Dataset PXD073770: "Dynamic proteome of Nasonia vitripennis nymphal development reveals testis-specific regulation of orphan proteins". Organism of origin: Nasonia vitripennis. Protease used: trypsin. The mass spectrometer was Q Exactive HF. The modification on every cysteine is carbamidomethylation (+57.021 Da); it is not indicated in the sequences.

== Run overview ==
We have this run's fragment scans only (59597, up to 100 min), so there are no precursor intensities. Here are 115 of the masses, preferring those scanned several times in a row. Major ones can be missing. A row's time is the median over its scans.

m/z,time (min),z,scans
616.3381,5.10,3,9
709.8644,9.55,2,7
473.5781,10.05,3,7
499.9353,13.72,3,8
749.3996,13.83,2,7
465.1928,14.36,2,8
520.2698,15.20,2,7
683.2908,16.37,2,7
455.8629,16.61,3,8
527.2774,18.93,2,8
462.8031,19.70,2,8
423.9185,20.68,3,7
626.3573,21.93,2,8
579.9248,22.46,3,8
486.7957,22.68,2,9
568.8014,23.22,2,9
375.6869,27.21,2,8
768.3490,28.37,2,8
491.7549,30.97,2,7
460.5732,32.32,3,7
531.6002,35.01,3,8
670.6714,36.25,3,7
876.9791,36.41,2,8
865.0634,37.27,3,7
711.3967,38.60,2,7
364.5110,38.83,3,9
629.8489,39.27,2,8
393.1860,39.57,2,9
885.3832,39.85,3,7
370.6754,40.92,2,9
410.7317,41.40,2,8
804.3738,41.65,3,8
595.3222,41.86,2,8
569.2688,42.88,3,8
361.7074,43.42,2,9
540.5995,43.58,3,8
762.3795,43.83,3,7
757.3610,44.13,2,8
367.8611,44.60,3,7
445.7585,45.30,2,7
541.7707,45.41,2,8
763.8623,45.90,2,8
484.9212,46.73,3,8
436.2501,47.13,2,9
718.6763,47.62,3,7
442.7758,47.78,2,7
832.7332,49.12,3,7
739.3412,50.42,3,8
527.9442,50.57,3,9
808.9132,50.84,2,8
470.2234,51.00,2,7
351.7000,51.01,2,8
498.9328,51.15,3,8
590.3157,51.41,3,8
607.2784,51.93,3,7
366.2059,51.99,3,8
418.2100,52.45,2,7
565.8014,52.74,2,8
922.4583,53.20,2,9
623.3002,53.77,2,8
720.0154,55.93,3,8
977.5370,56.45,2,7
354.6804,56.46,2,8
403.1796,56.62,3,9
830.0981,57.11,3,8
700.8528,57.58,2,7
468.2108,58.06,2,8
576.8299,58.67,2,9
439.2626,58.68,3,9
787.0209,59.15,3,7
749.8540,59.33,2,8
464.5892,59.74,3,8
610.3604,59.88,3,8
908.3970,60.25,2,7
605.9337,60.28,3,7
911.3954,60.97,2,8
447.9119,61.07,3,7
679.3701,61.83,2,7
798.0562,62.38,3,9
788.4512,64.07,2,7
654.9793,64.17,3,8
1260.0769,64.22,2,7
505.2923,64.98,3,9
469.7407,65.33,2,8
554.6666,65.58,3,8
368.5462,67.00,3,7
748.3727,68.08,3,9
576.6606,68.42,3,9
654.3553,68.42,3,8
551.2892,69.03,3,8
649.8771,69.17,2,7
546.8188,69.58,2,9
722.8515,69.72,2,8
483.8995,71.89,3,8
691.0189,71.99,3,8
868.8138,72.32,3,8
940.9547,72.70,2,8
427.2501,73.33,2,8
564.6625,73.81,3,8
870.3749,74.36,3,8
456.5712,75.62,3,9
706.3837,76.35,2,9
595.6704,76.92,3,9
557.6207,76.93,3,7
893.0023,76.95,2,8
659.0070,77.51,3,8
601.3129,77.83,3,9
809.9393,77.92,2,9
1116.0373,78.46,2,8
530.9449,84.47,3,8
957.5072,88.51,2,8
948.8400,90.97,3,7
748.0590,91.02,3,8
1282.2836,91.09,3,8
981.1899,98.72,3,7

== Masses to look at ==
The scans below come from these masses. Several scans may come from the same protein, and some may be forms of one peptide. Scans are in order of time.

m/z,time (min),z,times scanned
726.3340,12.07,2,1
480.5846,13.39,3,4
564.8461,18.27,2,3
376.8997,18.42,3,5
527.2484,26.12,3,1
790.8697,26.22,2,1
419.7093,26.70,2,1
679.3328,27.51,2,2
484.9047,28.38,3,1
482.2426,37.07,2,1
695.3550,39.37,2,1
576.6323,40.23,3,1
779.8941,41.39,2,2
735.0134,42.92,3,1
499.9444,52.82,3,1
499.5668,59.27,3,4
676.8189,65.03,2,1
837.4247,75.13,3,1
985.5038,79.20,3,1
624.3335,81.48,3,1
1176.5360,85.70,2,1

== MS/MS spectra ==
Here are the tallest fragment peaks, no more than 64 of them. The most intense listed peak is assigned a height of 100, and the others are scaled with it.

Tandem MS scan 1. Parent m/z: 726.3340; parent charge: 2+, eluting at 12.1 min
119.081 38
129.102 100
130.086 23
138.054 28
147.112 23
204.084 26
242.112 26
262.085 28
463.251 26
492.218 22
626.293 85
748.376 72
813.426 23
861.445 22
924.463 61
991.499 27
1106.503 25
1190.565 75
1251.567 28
Explained peaks: {"129.102": "y1-H2O", "1190.565": "y10", "748.376": "y6", "262.085": "b2", "130.086": "y1-NH3", "147.112": "y1", "861.445": "y7", "492.218": "y4"}
Possible sequences:
1. TCAEEIKQNCAK (prob. 0.90)
Protein: Golgi apparatus protein 1 (A0A7M7H793)

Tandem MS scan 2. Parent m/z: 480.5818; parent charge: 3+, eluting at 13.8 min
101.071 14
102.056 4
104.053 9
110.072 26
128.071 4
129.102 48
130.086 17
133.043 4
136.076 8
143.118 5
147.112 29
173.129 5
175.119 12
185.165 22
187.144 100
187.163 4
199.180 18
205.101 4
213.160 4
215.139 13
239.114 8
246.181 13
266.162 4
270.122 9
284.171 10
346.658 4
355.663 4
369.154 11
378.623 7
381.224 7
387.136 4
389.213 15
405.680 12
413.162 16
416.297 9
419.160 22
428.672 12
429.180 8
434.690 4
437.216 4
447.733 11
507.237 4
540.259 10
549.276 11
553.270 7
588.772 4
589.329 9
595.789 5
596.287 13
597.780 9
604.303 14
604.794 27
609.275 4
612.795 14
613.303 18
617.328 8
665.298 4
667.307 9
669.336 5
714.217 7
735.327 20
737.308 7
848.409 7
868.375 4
Explained peaks: {"129.102": "y1-H2O", "147.112": "y1", "604.794": "y11-H2O^2", "110.072": "imm. H", "130.086": "y1-NH3", "101.071": "imm. Q", "246.181": "y2", "549.276": "y10^2", "540.259": "b10^2", "597.780": "b11^2", "617.328": "y6", "588.772": "b11-H2O^2", "102.056": "imm. E", "346.658": "b6-H2O^2", "609.275": "b5", "355.663": "b6^2"}
Possible sequences:
1. RGEEHTLGQADVK (prob. 0.85)
2. anything else (prob. 0.15)
Protein: Lamin-B receptor (A0A7M7QEI7)

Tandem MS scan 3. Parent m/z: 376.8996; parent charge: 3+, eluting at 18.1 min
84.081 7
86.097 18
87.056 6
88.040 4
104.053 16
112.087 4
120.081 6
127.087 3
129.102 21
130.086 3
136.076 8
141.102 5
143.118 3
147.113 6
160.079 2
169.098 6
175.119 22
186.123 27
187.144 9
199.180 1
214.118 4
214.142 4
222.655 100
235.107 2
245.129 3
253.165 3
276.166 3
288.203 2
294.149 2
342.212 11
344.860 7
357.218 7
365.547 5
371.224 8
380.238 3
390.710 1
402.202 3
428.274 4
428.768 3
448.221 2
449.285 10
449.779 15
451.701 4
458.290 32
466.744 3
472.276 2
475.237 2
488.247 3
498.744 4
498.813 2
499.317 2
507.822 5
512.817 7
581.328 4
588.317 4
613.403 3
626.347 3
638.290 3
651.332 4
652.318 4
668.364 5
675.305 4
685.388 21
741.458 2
Explained peaks: {"222.655": "y3^2", "175.119": "y1", "685.388": "b6", "86.097": "imm. L/I", "84.081": "imm. K-NH3", "87.056": "imm. N", "668.364": "b6-NH3", "112.087": "imm. R-NH3", "214.142": "y3-NH3^2", "288.203": "y2"}
Possible sequences:
1. KIESLNRLR (prob. 0.40)
2. anything else (prob. 0.60)
Protein: Uncharacterized protein (A0A7M7ISA6), if the peptide is right

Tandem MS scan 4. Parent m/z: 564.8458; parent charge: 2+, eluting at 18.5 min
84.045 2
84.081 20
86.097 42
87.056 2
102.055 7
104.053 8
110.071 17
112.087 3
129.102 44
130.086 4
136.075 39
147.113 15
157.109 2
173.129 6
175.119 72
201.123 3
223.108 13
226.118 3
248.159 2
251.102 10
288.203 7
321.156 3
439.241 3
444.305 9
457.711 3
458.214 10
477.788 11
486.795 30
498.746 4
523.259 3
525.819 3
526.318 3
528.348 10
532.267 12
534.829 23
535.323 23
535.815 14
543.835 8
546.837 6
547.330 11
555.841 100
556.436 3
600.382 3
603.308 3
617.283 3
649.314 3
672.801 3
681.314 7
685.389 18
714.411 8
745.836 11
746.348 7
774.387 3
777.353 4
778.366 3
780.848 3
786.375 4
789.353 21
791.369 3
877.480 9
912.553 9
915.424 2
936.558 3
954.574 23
Explained peaks: {"555.841": "parent-H2O^2", "175.119": "y1", "86.097": "imm. L/I", "954.574": "b8", "84.081": "imm. K-NH3", "685.389": "b6", "477.788": "b8^2", "444.305": "y3", "288.203": "y2", "102.055": "imm. E", "936.558": "b8-H2O", "112.087": "imm. R-NH3", "157.109": "y1-H2O", "87.056": "imm. N", "84.045": "imm. E-H2O"}
Possible sequences:
1. KIESLNRLR (prob. 0.35)
2. anything else (prob. 0.65)
Protein: Uncharacterized protein (A0A7M7ISA6), if the peptide is right

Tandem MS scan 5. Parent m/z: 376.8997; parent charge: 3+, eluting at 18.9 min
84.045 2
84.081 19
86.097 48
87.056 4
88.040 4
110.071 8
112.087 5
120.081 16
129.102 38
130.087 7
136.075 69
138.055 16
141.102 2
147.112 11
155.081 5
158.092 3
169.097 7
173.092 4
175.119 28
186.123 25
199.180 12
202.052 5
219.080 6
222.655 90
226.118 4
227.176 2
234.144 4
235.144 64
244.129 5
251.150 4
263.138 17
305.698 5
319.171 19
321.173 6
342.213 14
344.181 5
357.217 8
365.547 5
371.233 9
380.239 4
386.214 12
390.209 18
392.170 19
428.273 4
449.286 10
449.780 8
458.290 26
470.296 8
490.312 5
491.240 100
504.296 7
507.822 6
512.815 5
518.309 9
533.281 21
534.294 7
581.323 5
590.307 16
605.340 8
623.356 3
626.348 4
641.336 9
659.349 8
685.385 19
Explained peaks: {"222.655": "y3^2", "86.097": "imm. L/I", "175.119": "y1", "685.385": "b6", "84.081": "imm. K-NH3", "371.233": "b3", "112.087": "imm. R-NH3", "87.056": "imm. N", "158.092": "y1-NH3", "84.045": "imm. E-H2O"}
Possible sequences:
1. KIESLNRLR (prob. 0.30)
2. anything else (prob. 0.70)
Protein: Uncharacterized protein (A0A7M7ISA6), if the peptide is right
Likely co-fragmented peptide: LLKDPATAGSR (3+, m/z 376.88): b2 227.176, y3 319.171, y4 390.209, b4 470.296, y7 659.349

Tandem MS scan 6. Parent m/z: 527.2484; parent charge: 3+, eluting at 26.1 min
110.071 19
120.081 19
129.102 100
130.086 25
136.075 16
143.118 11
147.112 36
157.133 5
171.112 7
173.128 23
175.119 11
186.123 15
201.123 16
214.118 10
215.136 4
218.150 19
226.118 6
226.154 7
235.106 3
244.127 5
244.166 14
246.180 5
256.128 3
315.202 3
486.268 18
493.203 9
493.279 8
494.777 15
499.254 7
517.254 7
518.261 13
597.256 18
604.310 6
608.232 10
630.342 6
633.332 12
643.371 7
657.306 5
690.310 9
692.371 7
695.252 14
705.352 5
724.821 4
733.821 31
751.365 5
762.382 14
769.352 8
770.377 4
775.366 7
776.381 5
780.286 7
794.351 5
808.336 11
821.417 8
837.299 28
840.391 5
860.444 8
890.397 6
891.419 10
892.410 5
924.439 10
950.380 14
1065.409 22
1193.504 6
Explained peaks: {"129.102": "y1-H2O", "147.112": "y1", "733.821": "y14^2", "837.299": "y8", "130.086": "y1-NH3", "173.128": "a2", "1065.409": "y10", "218.150": "y2", "597.256": "y11^2", "201.123": "b2", "950.380": "y9", "608.232": "y5", "690.310": "y13^2", "493.203": "y4", "780.286": "y7", "1193.504": "y11", "630.342": "b6", "724.821": "y14-H2O^2", "315.202": "internal SVK"}
Possible sequences:
1. ISSVKDLGGDDCDAK (prob. 0.99)
Protein: Uncharacterized protein (100115174, A0A7M7LL76)

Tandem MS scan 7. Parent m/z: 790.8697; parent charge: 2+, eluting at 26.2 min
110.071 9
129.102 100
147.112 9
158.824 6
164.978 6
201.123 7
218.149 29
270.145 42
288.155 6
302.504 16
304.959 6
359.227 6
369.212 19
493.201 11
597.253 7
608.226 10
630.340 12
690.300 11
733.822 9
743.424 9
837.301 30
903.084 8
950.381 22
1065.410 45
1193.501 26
Explained peaks: {"129.102": "y1-H2O", "1065.410": "y10", "270.145": "b3-H2O", "837.301": "y8", "218.149": "y2", "1193.501": "y11", "950.381": "y9", "369.212": "b4-H2O", "630.340": "b6", "493.201": "y4", "690.300": "y13^2", "608.226": "y5", "733.822": "y14^2", "147.112": "y1", "743.424": "b7", "201.123": "b2", "597.253": "y11^2", "288.155": "b3"}
Possible sequences:
1. ISSVKDLGGDDCDAK picked at isotope +1 (prob. 0.99)
Protein: Uncharacterized protein (100115174, A0A7M7LL76)

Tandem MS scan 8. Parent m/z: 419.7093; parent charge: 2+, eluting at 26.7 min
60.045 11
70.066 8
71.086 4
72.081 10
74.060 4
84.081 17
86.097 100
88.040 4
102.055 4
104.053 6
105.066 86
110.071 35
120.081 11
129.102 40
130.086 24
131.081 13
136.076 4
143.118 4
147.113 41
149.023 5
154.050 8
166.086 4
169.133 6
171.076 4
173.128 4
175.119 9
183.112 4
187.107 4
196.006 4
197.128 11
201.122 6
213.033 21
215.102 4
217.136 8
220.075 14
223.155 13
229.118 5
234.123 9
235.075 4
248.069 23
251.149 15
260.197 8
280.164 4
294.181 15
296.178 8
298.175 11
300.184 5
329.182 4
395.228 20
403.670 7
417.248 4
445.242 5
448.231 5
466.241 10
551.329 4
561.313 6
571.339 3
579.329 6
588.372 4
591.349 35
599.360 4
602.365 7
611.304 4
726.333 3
Explained peaks: {"147.113": "y1", "129.102": "y1-H2O", "591.349": "y5", "130.086": "y1-NH3", "248.069": "b2", "395.228": "y3", "84.081": "imm. K-NH3", "294.181": "y2", "220.075": "a2", "120.081": "imm. F", "60.045": "a1", "298.175": "internal PVT", "72.081": "imm. V", "296.178": "y5^2", "70.066": "imm. P", "445.242": "internal PVTF", "280.164": "internal PVT-H2O", "74.060": "imm. T"}
Possible sequences:
1. SCPVTFK (prob. 0.95)
Protein: Uncharacterized protein (100115174, A0A7M7LL76)

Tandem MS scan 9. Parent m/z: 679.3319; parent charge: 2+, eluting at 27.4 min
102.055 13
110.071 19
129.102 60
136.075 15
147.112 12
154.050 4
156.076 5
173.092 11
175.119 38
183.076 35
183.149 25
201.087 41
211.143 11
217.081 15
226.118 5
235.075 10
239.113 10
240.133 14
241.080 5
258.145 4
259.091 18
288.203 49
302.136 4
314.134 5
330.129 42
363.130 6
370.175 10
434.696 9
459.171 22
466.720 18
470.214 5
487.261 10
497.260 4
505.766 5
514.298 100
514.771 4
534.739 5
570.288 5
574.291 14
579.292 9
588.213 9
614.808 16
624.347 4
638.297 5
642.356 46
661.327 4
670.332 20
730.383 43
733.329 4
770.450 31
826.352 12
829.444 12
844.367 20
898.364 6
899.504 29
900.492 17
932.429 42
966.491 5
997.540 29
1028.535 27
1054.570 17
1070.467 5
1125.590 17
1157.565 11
Explained peaks: {"514.298": "y4", "288.203": "y2", "642.356": "y5", "330.129": "b3", "201.087": "b2", "175.119": "y1", "183.076": "b2-H2O", "770.450": "y6", "1028.535": "y8", "459.171": "b4", "844.367": "b7", "670.332": "parent-H2O^2", "259.091": "internal EE", "614.808": "y10^2", "240.133": "internal EK-H2O", "102.055": "a1", "826.352": "b7-H2O", "173.092": "a2", "579.292": "y9^2", "588.213": "b5", "570.288": "y9-H2O^2", "226.118": "internal QP", "505.766": "y8-H2O^2", "1070.467": "b9", "241.080": "internal EE-H2O", "258.145": "internal EK", "624.347": "y5-H2O", "302.136": "a3", "514.771": "y8^2"}
Possible sequences:
1. [Acetyl]-SAEEEKQPELR (prob. 0.99)
Protein: Density-regulated protein (A0A7M6URA9)

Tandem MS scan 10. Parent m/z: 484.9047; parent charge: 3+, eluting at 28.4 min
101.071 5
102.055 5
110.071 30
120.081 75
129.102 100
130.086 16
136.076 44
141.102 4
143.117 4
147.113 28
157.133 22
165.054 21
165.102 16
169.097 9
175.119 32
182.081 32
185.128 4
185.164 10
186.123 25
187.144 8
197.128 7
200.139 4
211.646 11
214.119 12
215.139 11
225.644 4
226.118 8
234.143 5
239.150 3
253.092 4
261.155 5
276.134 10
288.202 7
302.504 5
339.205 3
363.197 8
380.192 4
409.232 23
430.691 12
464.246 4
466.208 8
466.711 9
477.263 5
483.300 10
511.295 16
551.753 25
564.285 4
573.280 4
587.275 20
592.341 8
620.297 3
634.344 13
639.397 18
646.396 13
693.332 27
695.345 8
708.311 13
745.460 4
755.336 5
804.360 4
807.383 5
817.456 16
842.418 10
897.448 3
Explained peaks: {"129.102": "y1-H2O", "110.071": "imm. H", "147.113": "y1", "186.123": "a2", "130.086": "y1-NH3", "214.119": "b2", "101.071": "imm. Q", "102.055": "imm. E", "261.155": "y2", "620.297": "y10^2"}
Possible sequences:
1. NVVNEAQNWHNK (prob. 0.90)
Protein: Beta-glucuronidase (A0A7M7PZT7)

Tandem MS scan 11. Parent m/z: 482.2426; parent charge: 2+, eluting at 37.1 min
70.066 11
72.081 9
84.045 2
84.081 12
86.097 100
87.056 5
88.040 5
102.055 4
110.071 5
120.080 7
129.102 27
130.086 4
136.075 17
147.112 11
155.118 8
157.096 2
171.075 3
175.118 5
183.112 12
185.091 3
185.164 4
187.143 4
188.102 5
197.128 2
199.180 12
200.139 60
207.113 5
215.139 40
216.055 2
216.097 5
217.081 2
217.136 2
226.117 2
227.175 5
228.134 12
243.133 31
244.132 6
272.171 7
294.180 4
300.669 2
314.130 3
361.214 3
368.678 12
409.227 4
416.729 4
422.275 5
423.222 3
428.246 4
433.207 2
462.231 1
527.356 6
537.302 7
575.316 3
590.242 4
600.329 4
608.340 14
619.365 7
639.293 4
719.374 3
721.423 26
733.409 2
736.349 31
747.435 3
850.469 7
Explained peaks: {"86.097": "imm. L/I", "200.139": "a2", "736.349": "y6", "129.102": "y1-H2O", "368.678": "y6^2", "84.081": "imm. K-NH3", "228.134": "b2", "147.112": "y1", "70.066": "imm. P", "120.080": "imm. F", "87.056": "a1", "130.086": "y1-NH3", "639.293": "y5", "102.055": "imm. E", "590.242": "internal PSEFE", "423.222": "y3", "185.091": "internal PS", "217.081": "internal SE", "84.045": "imm. E-H2O", "157.096": "internal PS-CO"}
Possible sequences:
1. NLPSEFEK (prob. 0.95)
Protein: Density-regulated protein (A0A7M6URA9)
Likely co-fragmented peptide: LEIADKFK (2+, m/z 482.28): b2 243.133, y2 294.180, y3 422.275, y4 537.302, y5 608.340, y6 721.423, y7 850.469

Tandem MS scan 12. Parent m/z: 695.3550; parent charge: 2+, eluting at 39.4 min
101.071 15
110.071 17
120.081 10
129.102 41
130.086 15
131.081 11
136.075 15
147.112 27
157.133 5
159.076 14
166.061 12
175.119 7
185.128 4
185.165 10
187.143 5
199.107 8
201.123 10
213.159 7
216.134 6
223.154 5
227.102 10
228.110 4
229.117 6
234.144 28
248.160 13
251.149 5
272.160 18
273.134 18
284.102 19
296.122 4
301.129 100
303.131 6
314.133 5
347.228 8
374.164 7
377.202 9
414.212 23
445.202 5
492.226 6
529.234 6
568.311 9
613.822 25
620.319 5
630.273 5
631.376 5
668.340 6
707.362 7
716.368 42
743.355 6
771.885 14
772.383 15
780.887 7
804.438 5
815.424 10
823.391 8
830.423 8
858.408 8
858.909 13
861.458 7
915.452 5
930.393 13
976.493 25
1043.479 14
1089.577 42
Explained peaks: {"301.129": "b2", "1089.577": "y10", "129.102": "y1-H2O", "234.144": "y2", "147.112": "y1", "613.822": "y11^2", "976.493": "y9", "414.212": "b3", "273.134": "a2", "110.071": "imm. H", "136.075": "imm. Y", "130.086": "y1-NH3", "1043.479": "b9", "930.393": "b8", "201.123": "internal IS", "347.228": "y3", "861.458": "y8", "229.117": "internal ID", "529.234": "b4", "216.134": "y2-H2O", "251.149": "internal HI", "631.376": "y6", "223.154": "internal HI-CO"}
Possible sequences:
1. YHIDTEGNIISK (prob. 0.99)
Protein: Uncharacterized protein (100115174, A0A7M7LL76)

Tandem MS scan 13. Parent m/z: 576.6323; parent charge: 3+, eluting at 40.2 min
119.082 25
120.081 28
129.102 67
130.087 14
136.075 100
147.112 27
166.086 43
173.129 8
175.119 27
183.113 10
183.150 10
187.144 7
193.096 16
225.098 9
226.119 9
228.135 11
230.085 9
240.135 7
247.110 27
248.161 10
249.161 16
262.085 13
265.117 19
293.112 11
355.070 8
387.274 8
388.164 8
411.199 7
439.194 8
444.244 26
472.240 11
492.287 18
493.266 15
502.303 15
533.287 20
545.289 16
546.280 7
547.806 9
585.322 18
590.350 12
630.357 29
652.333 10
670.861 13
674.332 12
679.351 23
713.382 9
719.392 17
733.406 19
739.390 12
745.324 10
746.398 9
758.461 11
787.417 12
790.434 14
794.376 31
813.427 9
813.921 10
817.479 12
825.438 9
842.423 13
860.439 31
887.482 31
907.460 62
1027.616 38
Explained peaks: {"129.102": "y1-H2O", "1027.616": "y9", "147.112": "y1", "733.406": "y13^2", "130.087": "y1-NH3", "262.085": "b2", "817.479": "y7", "813.921": "y14^2 13C", "248.161": "y2", "813.427": "y14^2"}
Possible sequences:
1. TCSDVHPILQQSLTK picked at isotope +1 (prob. 0.90)
Protein: Uncharacterized protein (100122464, A0A7M7HG25)

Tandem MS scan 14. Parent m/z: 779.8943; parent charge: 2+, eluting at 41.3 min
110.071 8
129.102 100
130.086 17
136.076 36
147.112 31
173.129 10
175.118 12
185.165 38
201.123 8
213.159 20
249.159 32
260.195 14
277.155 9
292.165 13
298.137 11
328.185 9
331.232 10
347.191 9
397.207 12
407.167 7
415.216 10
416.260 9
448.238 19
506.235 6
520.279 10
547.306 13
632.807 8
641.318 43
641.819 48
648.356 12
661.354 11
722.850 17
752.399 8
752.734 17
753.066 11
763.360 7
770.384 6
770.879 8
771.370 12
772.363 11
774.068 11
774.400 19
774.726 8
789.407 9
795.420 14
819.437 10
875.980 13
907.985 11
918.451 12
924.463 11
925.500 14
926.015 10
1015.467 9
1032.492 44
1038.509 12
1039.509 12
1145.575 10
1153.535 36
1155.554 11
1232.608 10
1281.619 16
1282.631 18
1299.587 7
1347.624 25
Explained peaks: nothing assigned
Possible sequences: no peptide assigned
Seems to contain ions of: VLDSINEQNVTAEK (2+, m/z 780.40): y1 147.112, b2 213.159, b3 328.185, y3 347.191, b4 415.216, y4 448.238, y5 547.306, y6 661.354, y7 789.407, y8 918.451, y9 1032.492, y10 1145.575, y11 1232.608

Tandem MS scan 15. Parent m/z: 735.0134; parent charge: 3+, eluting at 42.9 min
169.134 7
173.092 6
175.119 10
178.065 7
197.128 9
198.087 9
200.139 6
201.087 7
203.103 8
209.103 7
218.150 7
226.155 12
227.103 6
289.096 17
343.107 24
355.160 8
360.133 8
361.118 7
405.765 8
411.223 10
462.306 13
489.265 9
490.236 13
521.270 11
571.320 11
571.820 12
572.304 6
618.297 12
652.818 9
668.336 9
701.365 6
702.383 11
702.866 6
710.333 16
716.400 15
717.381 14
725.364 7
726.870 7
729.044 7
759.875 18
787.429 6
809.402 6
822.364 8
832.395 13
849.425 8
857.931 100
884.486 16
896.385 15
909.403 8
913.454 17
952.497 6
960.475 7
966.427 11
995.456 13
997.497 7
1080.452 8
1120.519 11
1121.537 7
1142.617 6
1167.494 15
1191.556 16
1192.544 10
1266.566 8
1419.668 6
Explained peaks: {"857.931": "y16^2", "343.107": "b3-H2O", "759.875": "y14^2", "289.096": "internal CQ", "913.454": "y17-NH3^2", "710.333": "y13^2", "1191.556": "y11", "995.456": "b9-NH3", "832.395": "y8", "490.236": "y5", "618.297": "y6", "1120.519": "y10", "175.119": "y1", "411.223": "internal PVVD", "197.128": "internal PV", "652.818": "y12^2", "360.133": "internal ACQ", "849.425": "y16-NH3^2", "169.134": "internal PV-CO", "361.118": "b3", "201.087": "b2", "960.475": "y9", "809.402": "y15^2", "1419.668": "y13", "173.092": "a2"}
Possible sequences:
1. EACQPVVDIACKDVQGGNSR (prob. 0.99)
Protein: Golgi apparatus protein 1 (A0A7M7H793)

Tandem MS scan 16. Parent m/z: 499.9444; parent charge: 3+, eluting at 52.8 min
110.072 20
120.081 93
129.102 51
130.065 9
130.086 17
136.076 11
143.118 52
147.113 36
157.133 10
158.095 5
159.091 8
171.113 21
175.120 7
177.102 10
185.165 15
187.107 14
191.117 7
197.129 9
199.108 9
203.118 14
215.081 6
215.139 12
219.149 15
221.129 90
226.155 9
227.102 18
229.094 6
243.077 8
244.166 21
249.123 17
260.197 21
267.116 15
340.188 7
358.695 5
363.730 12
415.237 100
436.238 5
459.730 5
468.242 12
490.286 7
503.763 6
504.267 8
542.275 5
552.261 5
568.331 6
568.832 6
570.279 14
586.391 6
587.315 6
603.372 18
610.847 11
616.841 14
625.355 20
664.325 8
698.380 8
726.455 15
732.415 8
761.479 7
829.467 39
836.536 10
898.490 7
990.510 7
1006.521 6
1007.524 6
Explained peaks: {"120.081": "imm. F", "221.129": "a2", "129.102": "y1-H2O", "147.113": "y1", "260.197": "y2", "625.355": "y11^2", "110.072": "imm. H", "130.086": "y1-NH3", "249.123": "b2", "616.841": "y11-NH3^2", "570.279": "b10^2", "836.536": "y7", "568.832": "y10^2 13C", "568.331": "y10^2", "586.391": "y5"}
Possible sequences:
1. TFNNGQHLLNVLK (prob. 0.99)
Protein: Uncharacterized protein (100115174, A0A7M7LL76)

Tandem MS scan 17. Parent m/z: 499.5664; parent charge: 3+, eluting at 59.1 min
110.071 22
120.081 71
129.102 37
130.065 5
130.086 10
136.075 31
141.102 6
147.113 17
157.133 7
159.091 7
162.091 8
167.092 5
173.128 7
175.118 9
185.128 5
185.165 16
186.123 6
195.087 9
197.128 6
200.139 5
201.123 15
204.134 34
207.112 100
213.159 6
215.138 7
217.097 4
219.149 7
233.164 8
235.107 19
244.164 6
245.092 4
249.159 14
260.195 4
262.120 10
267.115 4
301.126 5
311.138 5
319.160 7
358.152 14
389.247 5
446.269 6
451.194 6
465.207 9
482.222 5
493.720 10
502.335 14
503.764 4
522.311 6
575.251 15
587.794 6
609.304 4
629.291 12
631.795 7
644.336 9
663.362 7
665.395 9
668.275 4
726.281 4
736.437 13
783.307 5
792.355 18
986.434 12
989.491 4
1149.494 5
Explained peaks: {"207.112": "a2", "120.081": "imm. F", "129.102": "y1-H2O", "204.134": "y2", "136.075": "imm. Y", "110.071": "imm. H", "235.107": "b2", "792.355": "y6", "147.113": "y1", "575.251": "y9^2", "358.152": "internal YGH", "986.434": "y8", "629.291": "y5", "493.720": "y8^2", "130.086": "y1-NH3", "465.207": "y7^2", "195.087": "internal GH", "319.160": "y3", "631.795": "y10^2", "186.123": "y2-H2O", "311.138": "internal YF", "167.092": "internal GH-CO", "1149.494": "y9", "301.126": "internal HY", "482.222": "y4", "217.097": "b2-H2O"}
Possible sequences:
1. SFIYGHYFYDGK (prob. 0.99)
Protein: Uncharacterized protein (100115174, A0A7M7LL76)
Likely co-fragmented peptide: FNAYITLR (2+, m/z 499.28): y1 175.118, b2 262.120, y3 389.247, y4 502.335, b5 609.304, y5 665.395, y6 736.437

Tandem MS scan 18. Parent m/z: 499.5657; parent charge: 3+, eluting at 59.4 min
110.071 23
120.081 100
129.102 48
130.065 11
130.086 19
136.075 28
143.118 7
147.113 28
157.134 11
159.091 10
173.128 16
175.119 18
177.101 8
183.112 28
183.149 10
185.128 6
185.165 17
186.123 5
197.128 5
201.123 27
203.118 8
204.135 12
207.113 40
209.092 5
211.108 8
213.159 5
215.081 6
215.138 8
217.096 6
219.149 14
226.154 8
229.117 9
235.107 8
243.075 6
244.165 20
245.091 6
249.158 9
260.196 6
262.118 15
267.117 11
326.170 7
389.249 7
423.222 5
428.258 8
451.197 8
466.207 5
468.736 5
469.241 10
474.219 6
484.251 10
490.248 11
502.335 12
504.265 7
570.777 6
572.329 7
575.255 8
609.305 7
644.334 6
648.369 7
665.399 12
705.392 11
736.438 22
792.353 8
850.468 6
The same precursor as scan 17 and at about the same time. Recurring here: that scan's b2, y1, y2, y6 and y9^2.
Explained peaks: {"120.081": "imm. F", "129.102": "y1-H2O", "207.113": "a2", "136.075": "imm. Y", "147.113": "y1", "110.071": "imm. H", "130.086": "y1-NH3", "204.135": "y2", "575.255": "y9^2", "792.353": "y6", "235.107": "b2", "217.096": "b2-H2O", "186.123": "y2-H2O"}
Possible sequences:
1. SFIYGHYFYDGK (prob. 0.90)
Protein: Uncharacterized protein (100115174, A0A7M7LL76)

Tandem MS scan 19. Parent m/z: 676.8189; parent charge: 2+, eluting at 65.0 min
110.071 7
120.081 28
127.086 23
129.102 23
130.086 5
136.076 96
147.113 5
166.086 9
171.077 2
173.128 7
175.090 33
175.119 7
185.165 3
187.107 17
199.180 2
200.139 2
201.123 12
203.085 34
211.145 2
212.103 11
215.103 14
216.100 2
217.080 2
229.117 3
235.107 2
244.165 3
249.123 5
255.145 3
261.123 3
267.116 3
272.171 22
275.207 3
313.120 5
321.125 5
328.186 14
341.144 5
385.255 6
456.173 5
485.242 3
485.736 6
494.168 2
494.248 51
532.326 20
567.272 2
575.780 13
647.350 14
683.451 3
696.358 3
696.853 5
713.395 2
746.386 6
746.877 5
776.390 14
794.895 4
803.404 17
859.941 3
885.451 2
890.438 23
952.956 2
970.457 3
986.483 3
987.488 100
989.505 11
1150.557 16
Explained peaks: nothing assigned
Possible sequences: unassigned

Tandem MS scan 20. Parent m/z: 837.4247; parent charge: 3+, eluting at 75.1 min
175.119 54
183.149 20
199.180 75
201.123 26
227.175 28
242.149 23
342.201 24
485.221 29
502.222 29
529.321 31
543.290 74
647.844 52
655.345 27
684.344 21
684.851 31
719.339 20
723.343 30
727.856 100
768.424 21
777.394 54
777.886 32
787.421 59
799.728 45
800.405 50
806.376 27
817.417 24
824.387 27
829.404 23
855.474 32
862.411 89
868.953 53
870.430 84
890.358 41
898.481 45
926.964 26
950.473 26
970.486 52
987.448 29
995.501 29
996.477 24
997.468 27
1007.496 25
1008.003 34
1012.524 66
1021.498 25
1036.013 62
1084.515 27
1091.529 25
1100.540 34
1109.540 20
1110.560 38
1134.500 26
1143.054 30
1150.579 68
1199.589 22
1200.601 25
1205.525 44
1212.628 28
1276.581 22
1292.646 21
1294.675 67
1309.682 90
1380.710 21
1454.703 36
Explained peaks: {"1150.579": "y9", "1036.013": "y18^2", "787.421": "y14^2", "175.119": "y1", "868.953": "y15^2", "800.405": "y6-NH3", "799.728": "y21^3", "1008.003": "y17^2 13C", "950.473": "y16^2", "1007.496": "y17^2", "1091.529": "y19-NH3^2", "1200.601": "b11-H2O", "817.417": "y6", "1292.646": "y11", "183.149": "a2"}
Possible sequences:
1. IPTQGNYYPLAAAGYIEDERIR (prob. 0.90)
Protein: Alpha-mannosidase (100116564, A0A7M7G2Y6)
Likely co-fragmented peptide: LLDETSLWVCPINDSPKPPSSR (3+, m/z 837.76): b2 227.175, b3 342.201, y5 543.290, y9 970.486, y12 1294.675, y13 1454.703

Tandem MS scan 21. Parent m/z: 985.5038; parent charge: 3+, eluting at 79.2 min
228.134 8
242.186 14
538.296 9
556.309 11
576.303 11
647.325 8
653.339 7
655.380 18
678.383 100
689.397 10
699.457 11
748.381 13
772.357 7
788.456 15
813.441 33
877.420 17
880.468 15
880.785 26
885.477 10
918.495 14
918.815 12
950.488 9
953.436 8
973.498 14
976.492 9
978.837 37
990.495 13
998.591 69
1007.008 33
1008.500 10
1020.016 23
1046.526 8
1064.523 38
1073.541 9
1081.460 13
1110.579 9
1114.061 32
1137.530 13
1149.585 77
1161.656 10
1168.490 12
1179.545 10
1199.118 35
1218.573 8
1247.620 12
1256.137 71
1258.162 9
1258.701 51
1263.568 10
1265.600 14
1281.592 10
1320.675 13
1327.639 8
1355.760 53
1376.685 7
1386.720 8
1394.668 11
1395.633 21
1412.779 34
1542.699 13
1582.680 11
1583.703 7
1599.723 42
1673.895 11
Explained peaks: {"678.383": "y12^2", "998.591": "y9", "1355.760": "y12", "1258.701": "y11", "1599.723": "b14", "1412.779": "y13", "1395.633": "b12", "788.456": "y7", "1542.699": "b13", "1081.460": "b9", "1168.490": "b10", "1582.680": "b14-NH3", "576.303": "y5", "1673.895": "y15", "1161.656": "y10", "1281.592": "b11", "1263.568": "b11-H2O", "885.477": "y16-NH3^2"}
Possible sequences:
1. SEPWHTTNQSINFGPPYPIVINSEVK (prob. 0.90)
Protein: Uncharacterized protein (100115174, A0A7M7LL76)

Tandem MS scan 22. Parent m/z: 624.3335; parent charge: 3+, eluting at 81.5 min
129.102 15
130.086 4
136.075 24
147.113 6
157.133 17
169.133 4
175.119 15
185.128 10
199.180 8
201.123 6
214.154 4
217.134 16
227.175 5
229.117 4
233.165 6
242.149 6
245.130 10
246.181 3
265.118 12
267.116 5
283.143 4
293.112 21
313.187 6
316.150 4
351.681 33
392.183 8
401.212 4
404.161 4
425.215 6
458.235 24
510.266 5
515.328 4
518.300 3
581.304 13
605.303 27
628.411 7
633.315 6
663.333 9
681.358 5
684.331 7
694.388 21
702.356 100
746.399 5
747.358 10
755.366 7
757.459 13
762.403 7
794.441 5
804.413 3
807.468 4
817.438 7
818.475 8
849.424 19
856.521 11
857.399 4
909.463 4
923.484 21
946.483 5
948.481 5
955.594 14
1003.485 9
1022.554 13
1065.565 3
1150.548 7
Explained peaks: {"702.356": "y6", "351.681": "y6^2", "605.303": "y5", "136.075": "imm. Y", "458.235": "y4", "923.484": "b7", "293.112": "internal EY", "849.424": "y7", "217.134": "internal FP-CO", "175.119": "y1", "1022.554": "b8", "265.118": "internal EY-CO", "245.130": "internal FP", "201.123": "internal EV-CO", "233.165": "a2", "425.215": "y7^2", "681.358": "b5", "794.441": "b6", "401.212": "y3", "229.117": "internal EV", "518.300": "b4"}
Possible sequences:
1. FIKEYLEVFPFGPER (prob. 0.90)
Protein: Uncharacterized protein (100115174, A0A7M7LL76)
Likely co-fragmented peptide: ALQLMYFFTAGHDEVK (3+, m/z 623.98): y1 147.113, b2 185.128, y2 246.181, b3 313.187, y6 684.331, y7 755.366, y9 1003.485, y10 1150.548

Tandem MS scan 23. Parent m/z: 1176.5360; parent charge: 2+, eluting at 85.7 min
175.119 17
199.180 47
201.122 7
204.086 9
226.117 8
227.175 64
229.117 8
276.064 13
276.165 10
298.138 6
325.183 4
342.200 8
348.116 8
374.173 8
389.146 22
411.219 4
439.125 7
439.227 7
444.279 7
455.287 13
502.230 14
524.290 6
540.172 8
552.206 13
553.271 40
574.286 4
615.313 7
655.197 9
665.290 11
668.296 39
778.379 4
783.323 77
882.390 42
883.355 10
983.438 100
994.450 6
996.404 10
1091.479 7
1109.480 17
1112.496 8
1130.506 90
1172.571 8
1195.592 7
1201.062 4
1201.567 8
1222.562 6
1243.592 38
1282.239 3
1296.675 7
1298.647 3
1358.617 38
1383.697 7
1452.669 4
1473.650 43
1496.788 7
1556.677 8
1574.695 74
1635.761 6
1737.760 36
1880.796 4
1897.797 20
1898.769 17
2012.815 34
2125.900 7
Explained peaks: {"983.438": "y8", "1130.506": "y9", "783.323": "y6", "1574.695": "y13", "227.175": "b2", "199.180": "a2", "1473.650": "y12", "882.390": "y7", "553.271": "y4", "668.296": "y5", "1243.592": "y10", "1358.617": "y11", "1737.760": "y14", "2012.815": "y16", "389.146": "internal IDC", "1897.797": "y15", "175.119": "y1", "1109.480": "b9", "502.230": "internal LIDC", "455.287": "b4", "276.064": "internal DC", "276.165": "y2", "1556.677": "y13-H2O", "229.117": "internal ID", "540.172": "internal DCYT", "1112.496": "y9-H2O", "342.200": "internal LID", "615.313": "b5", "201.122": "internal TV", "1091.479": "b9-H2O", "439.125": "internal DCY", "439.227": "y3", "2125.900": "y17", "994.450": "b8", "1222.562": "b10", "778.379": "b6", "1452.669": "b12-H2O"}
Possible sequences:
1. LLIDCYTDDLFTVDDNYTR (prob. 0.99)
Protein: Uncharacterized protein (100115174, A0A7M7LL76)

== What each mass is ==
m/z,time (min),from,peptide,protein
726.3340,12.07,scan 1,TCAEEIKQNCAK,Golgi apparatus protein 1 (A0A7M7H793)
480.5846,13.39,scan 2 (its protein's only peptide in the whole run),RGEEHTLGQADVK,Lamin-B receptor (A0A7M7QEI7) (rests on one peptide)
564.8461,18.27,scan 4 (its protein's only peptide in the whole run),KIESLNRLR (only a guess),"Uncharacterized protein (A0A7M7ISA6), if the peptide is right (rests on one peptide)"
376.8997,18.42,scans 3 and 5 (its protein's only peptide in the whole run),KIESLNRLR (only a guess),"Uncharacterized protein (A0A7M7ISA6), if the peptide is right (rests on one peptide)"
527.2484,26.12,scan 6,ISSVKDLGGDDCDAK,Uncharacterized protein (A0A7M7LL76)
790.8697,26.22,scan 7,ISSVKDLGGDDCDAK picked at isotope +1,Uncharacterized protein (A0A7M7LL76)
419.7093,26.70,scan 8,SCPVTFK,Uncharacterized protein (A0A7M7LL76)
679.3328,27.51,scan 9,[Acetyl]-SAEEEKQPELR,Density-regulated protein (A0A7M6URA9)
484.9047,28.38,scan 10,NVVNEAQNWHNK,Beta-glucuronidase (A0A7M7PZT7)
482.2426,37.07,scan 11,NLPSEFEK,Density-regulated protein (A0A7M6URA9)
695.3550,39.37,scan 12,YHIDTEGNIISK,Uncharacterized protein (A0A7M7LL76)
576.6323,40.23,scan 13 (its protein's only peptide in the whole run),TCSDVHPILQQSLTK picked at isotope +1,Uncharacterized protein (A0A7M7HG25) (rests on one peptide)
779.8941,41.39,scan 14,unknown,-
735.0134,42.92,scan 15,EACQPVVDIACKDVQGGNSR,Golgi apparatus protein 1 (A0A7M7H793)
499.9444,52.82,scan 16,TFNNGQHLLNVLK,Uncharacterized protein (A0A7M7LL76)
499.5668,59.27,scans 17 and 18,SFIYGHYFYDGK,Uncharacterized protein (A0A7M7LL76)
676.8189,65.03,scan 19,unknown,-
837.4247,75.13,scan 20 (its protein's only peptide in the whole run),IPTQGNYYPLAAAGYIEDERIR,Alpha-mannosidase (A0A7M7G2Y6) (rests on one peptide)
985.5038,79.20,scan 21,SEPWHTTNQSINFGPPYPIVINSEVK,Uncharacterized protein (A0A7M7LL76)
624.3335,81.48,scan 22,FIKEYLEVFPFGPER,Uncharacterized protein (A0A7M7LL76)
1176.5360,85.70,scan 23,LLIDCYTDDLFTVDDNYTR,Uncharacterized protein (A0A7M7LL76)

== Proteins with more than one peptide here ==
- Scans 1 and 15: 2 peptides of Golgi apparatus protein 1 (A0A7M7H793). These scans cover residues 465-484 and 789-800 of its 1142 residues.
- Scans 6, 7, 8, 12, 16, 17, 18, 21, 22 and 23: 8 peptides of Uncharacterized protein (100115174, A0A7M7LL76). These scans cover residues 85-91, 98-112, 187-236, 333-345, 352-366 and 404-422 of its 432 residues.
- Scans 9 and 11: 2 peptides of Density-regulated protein (A0A7M6URA9). These scans cover residues 2-12 and 54-61 of its 185 residues.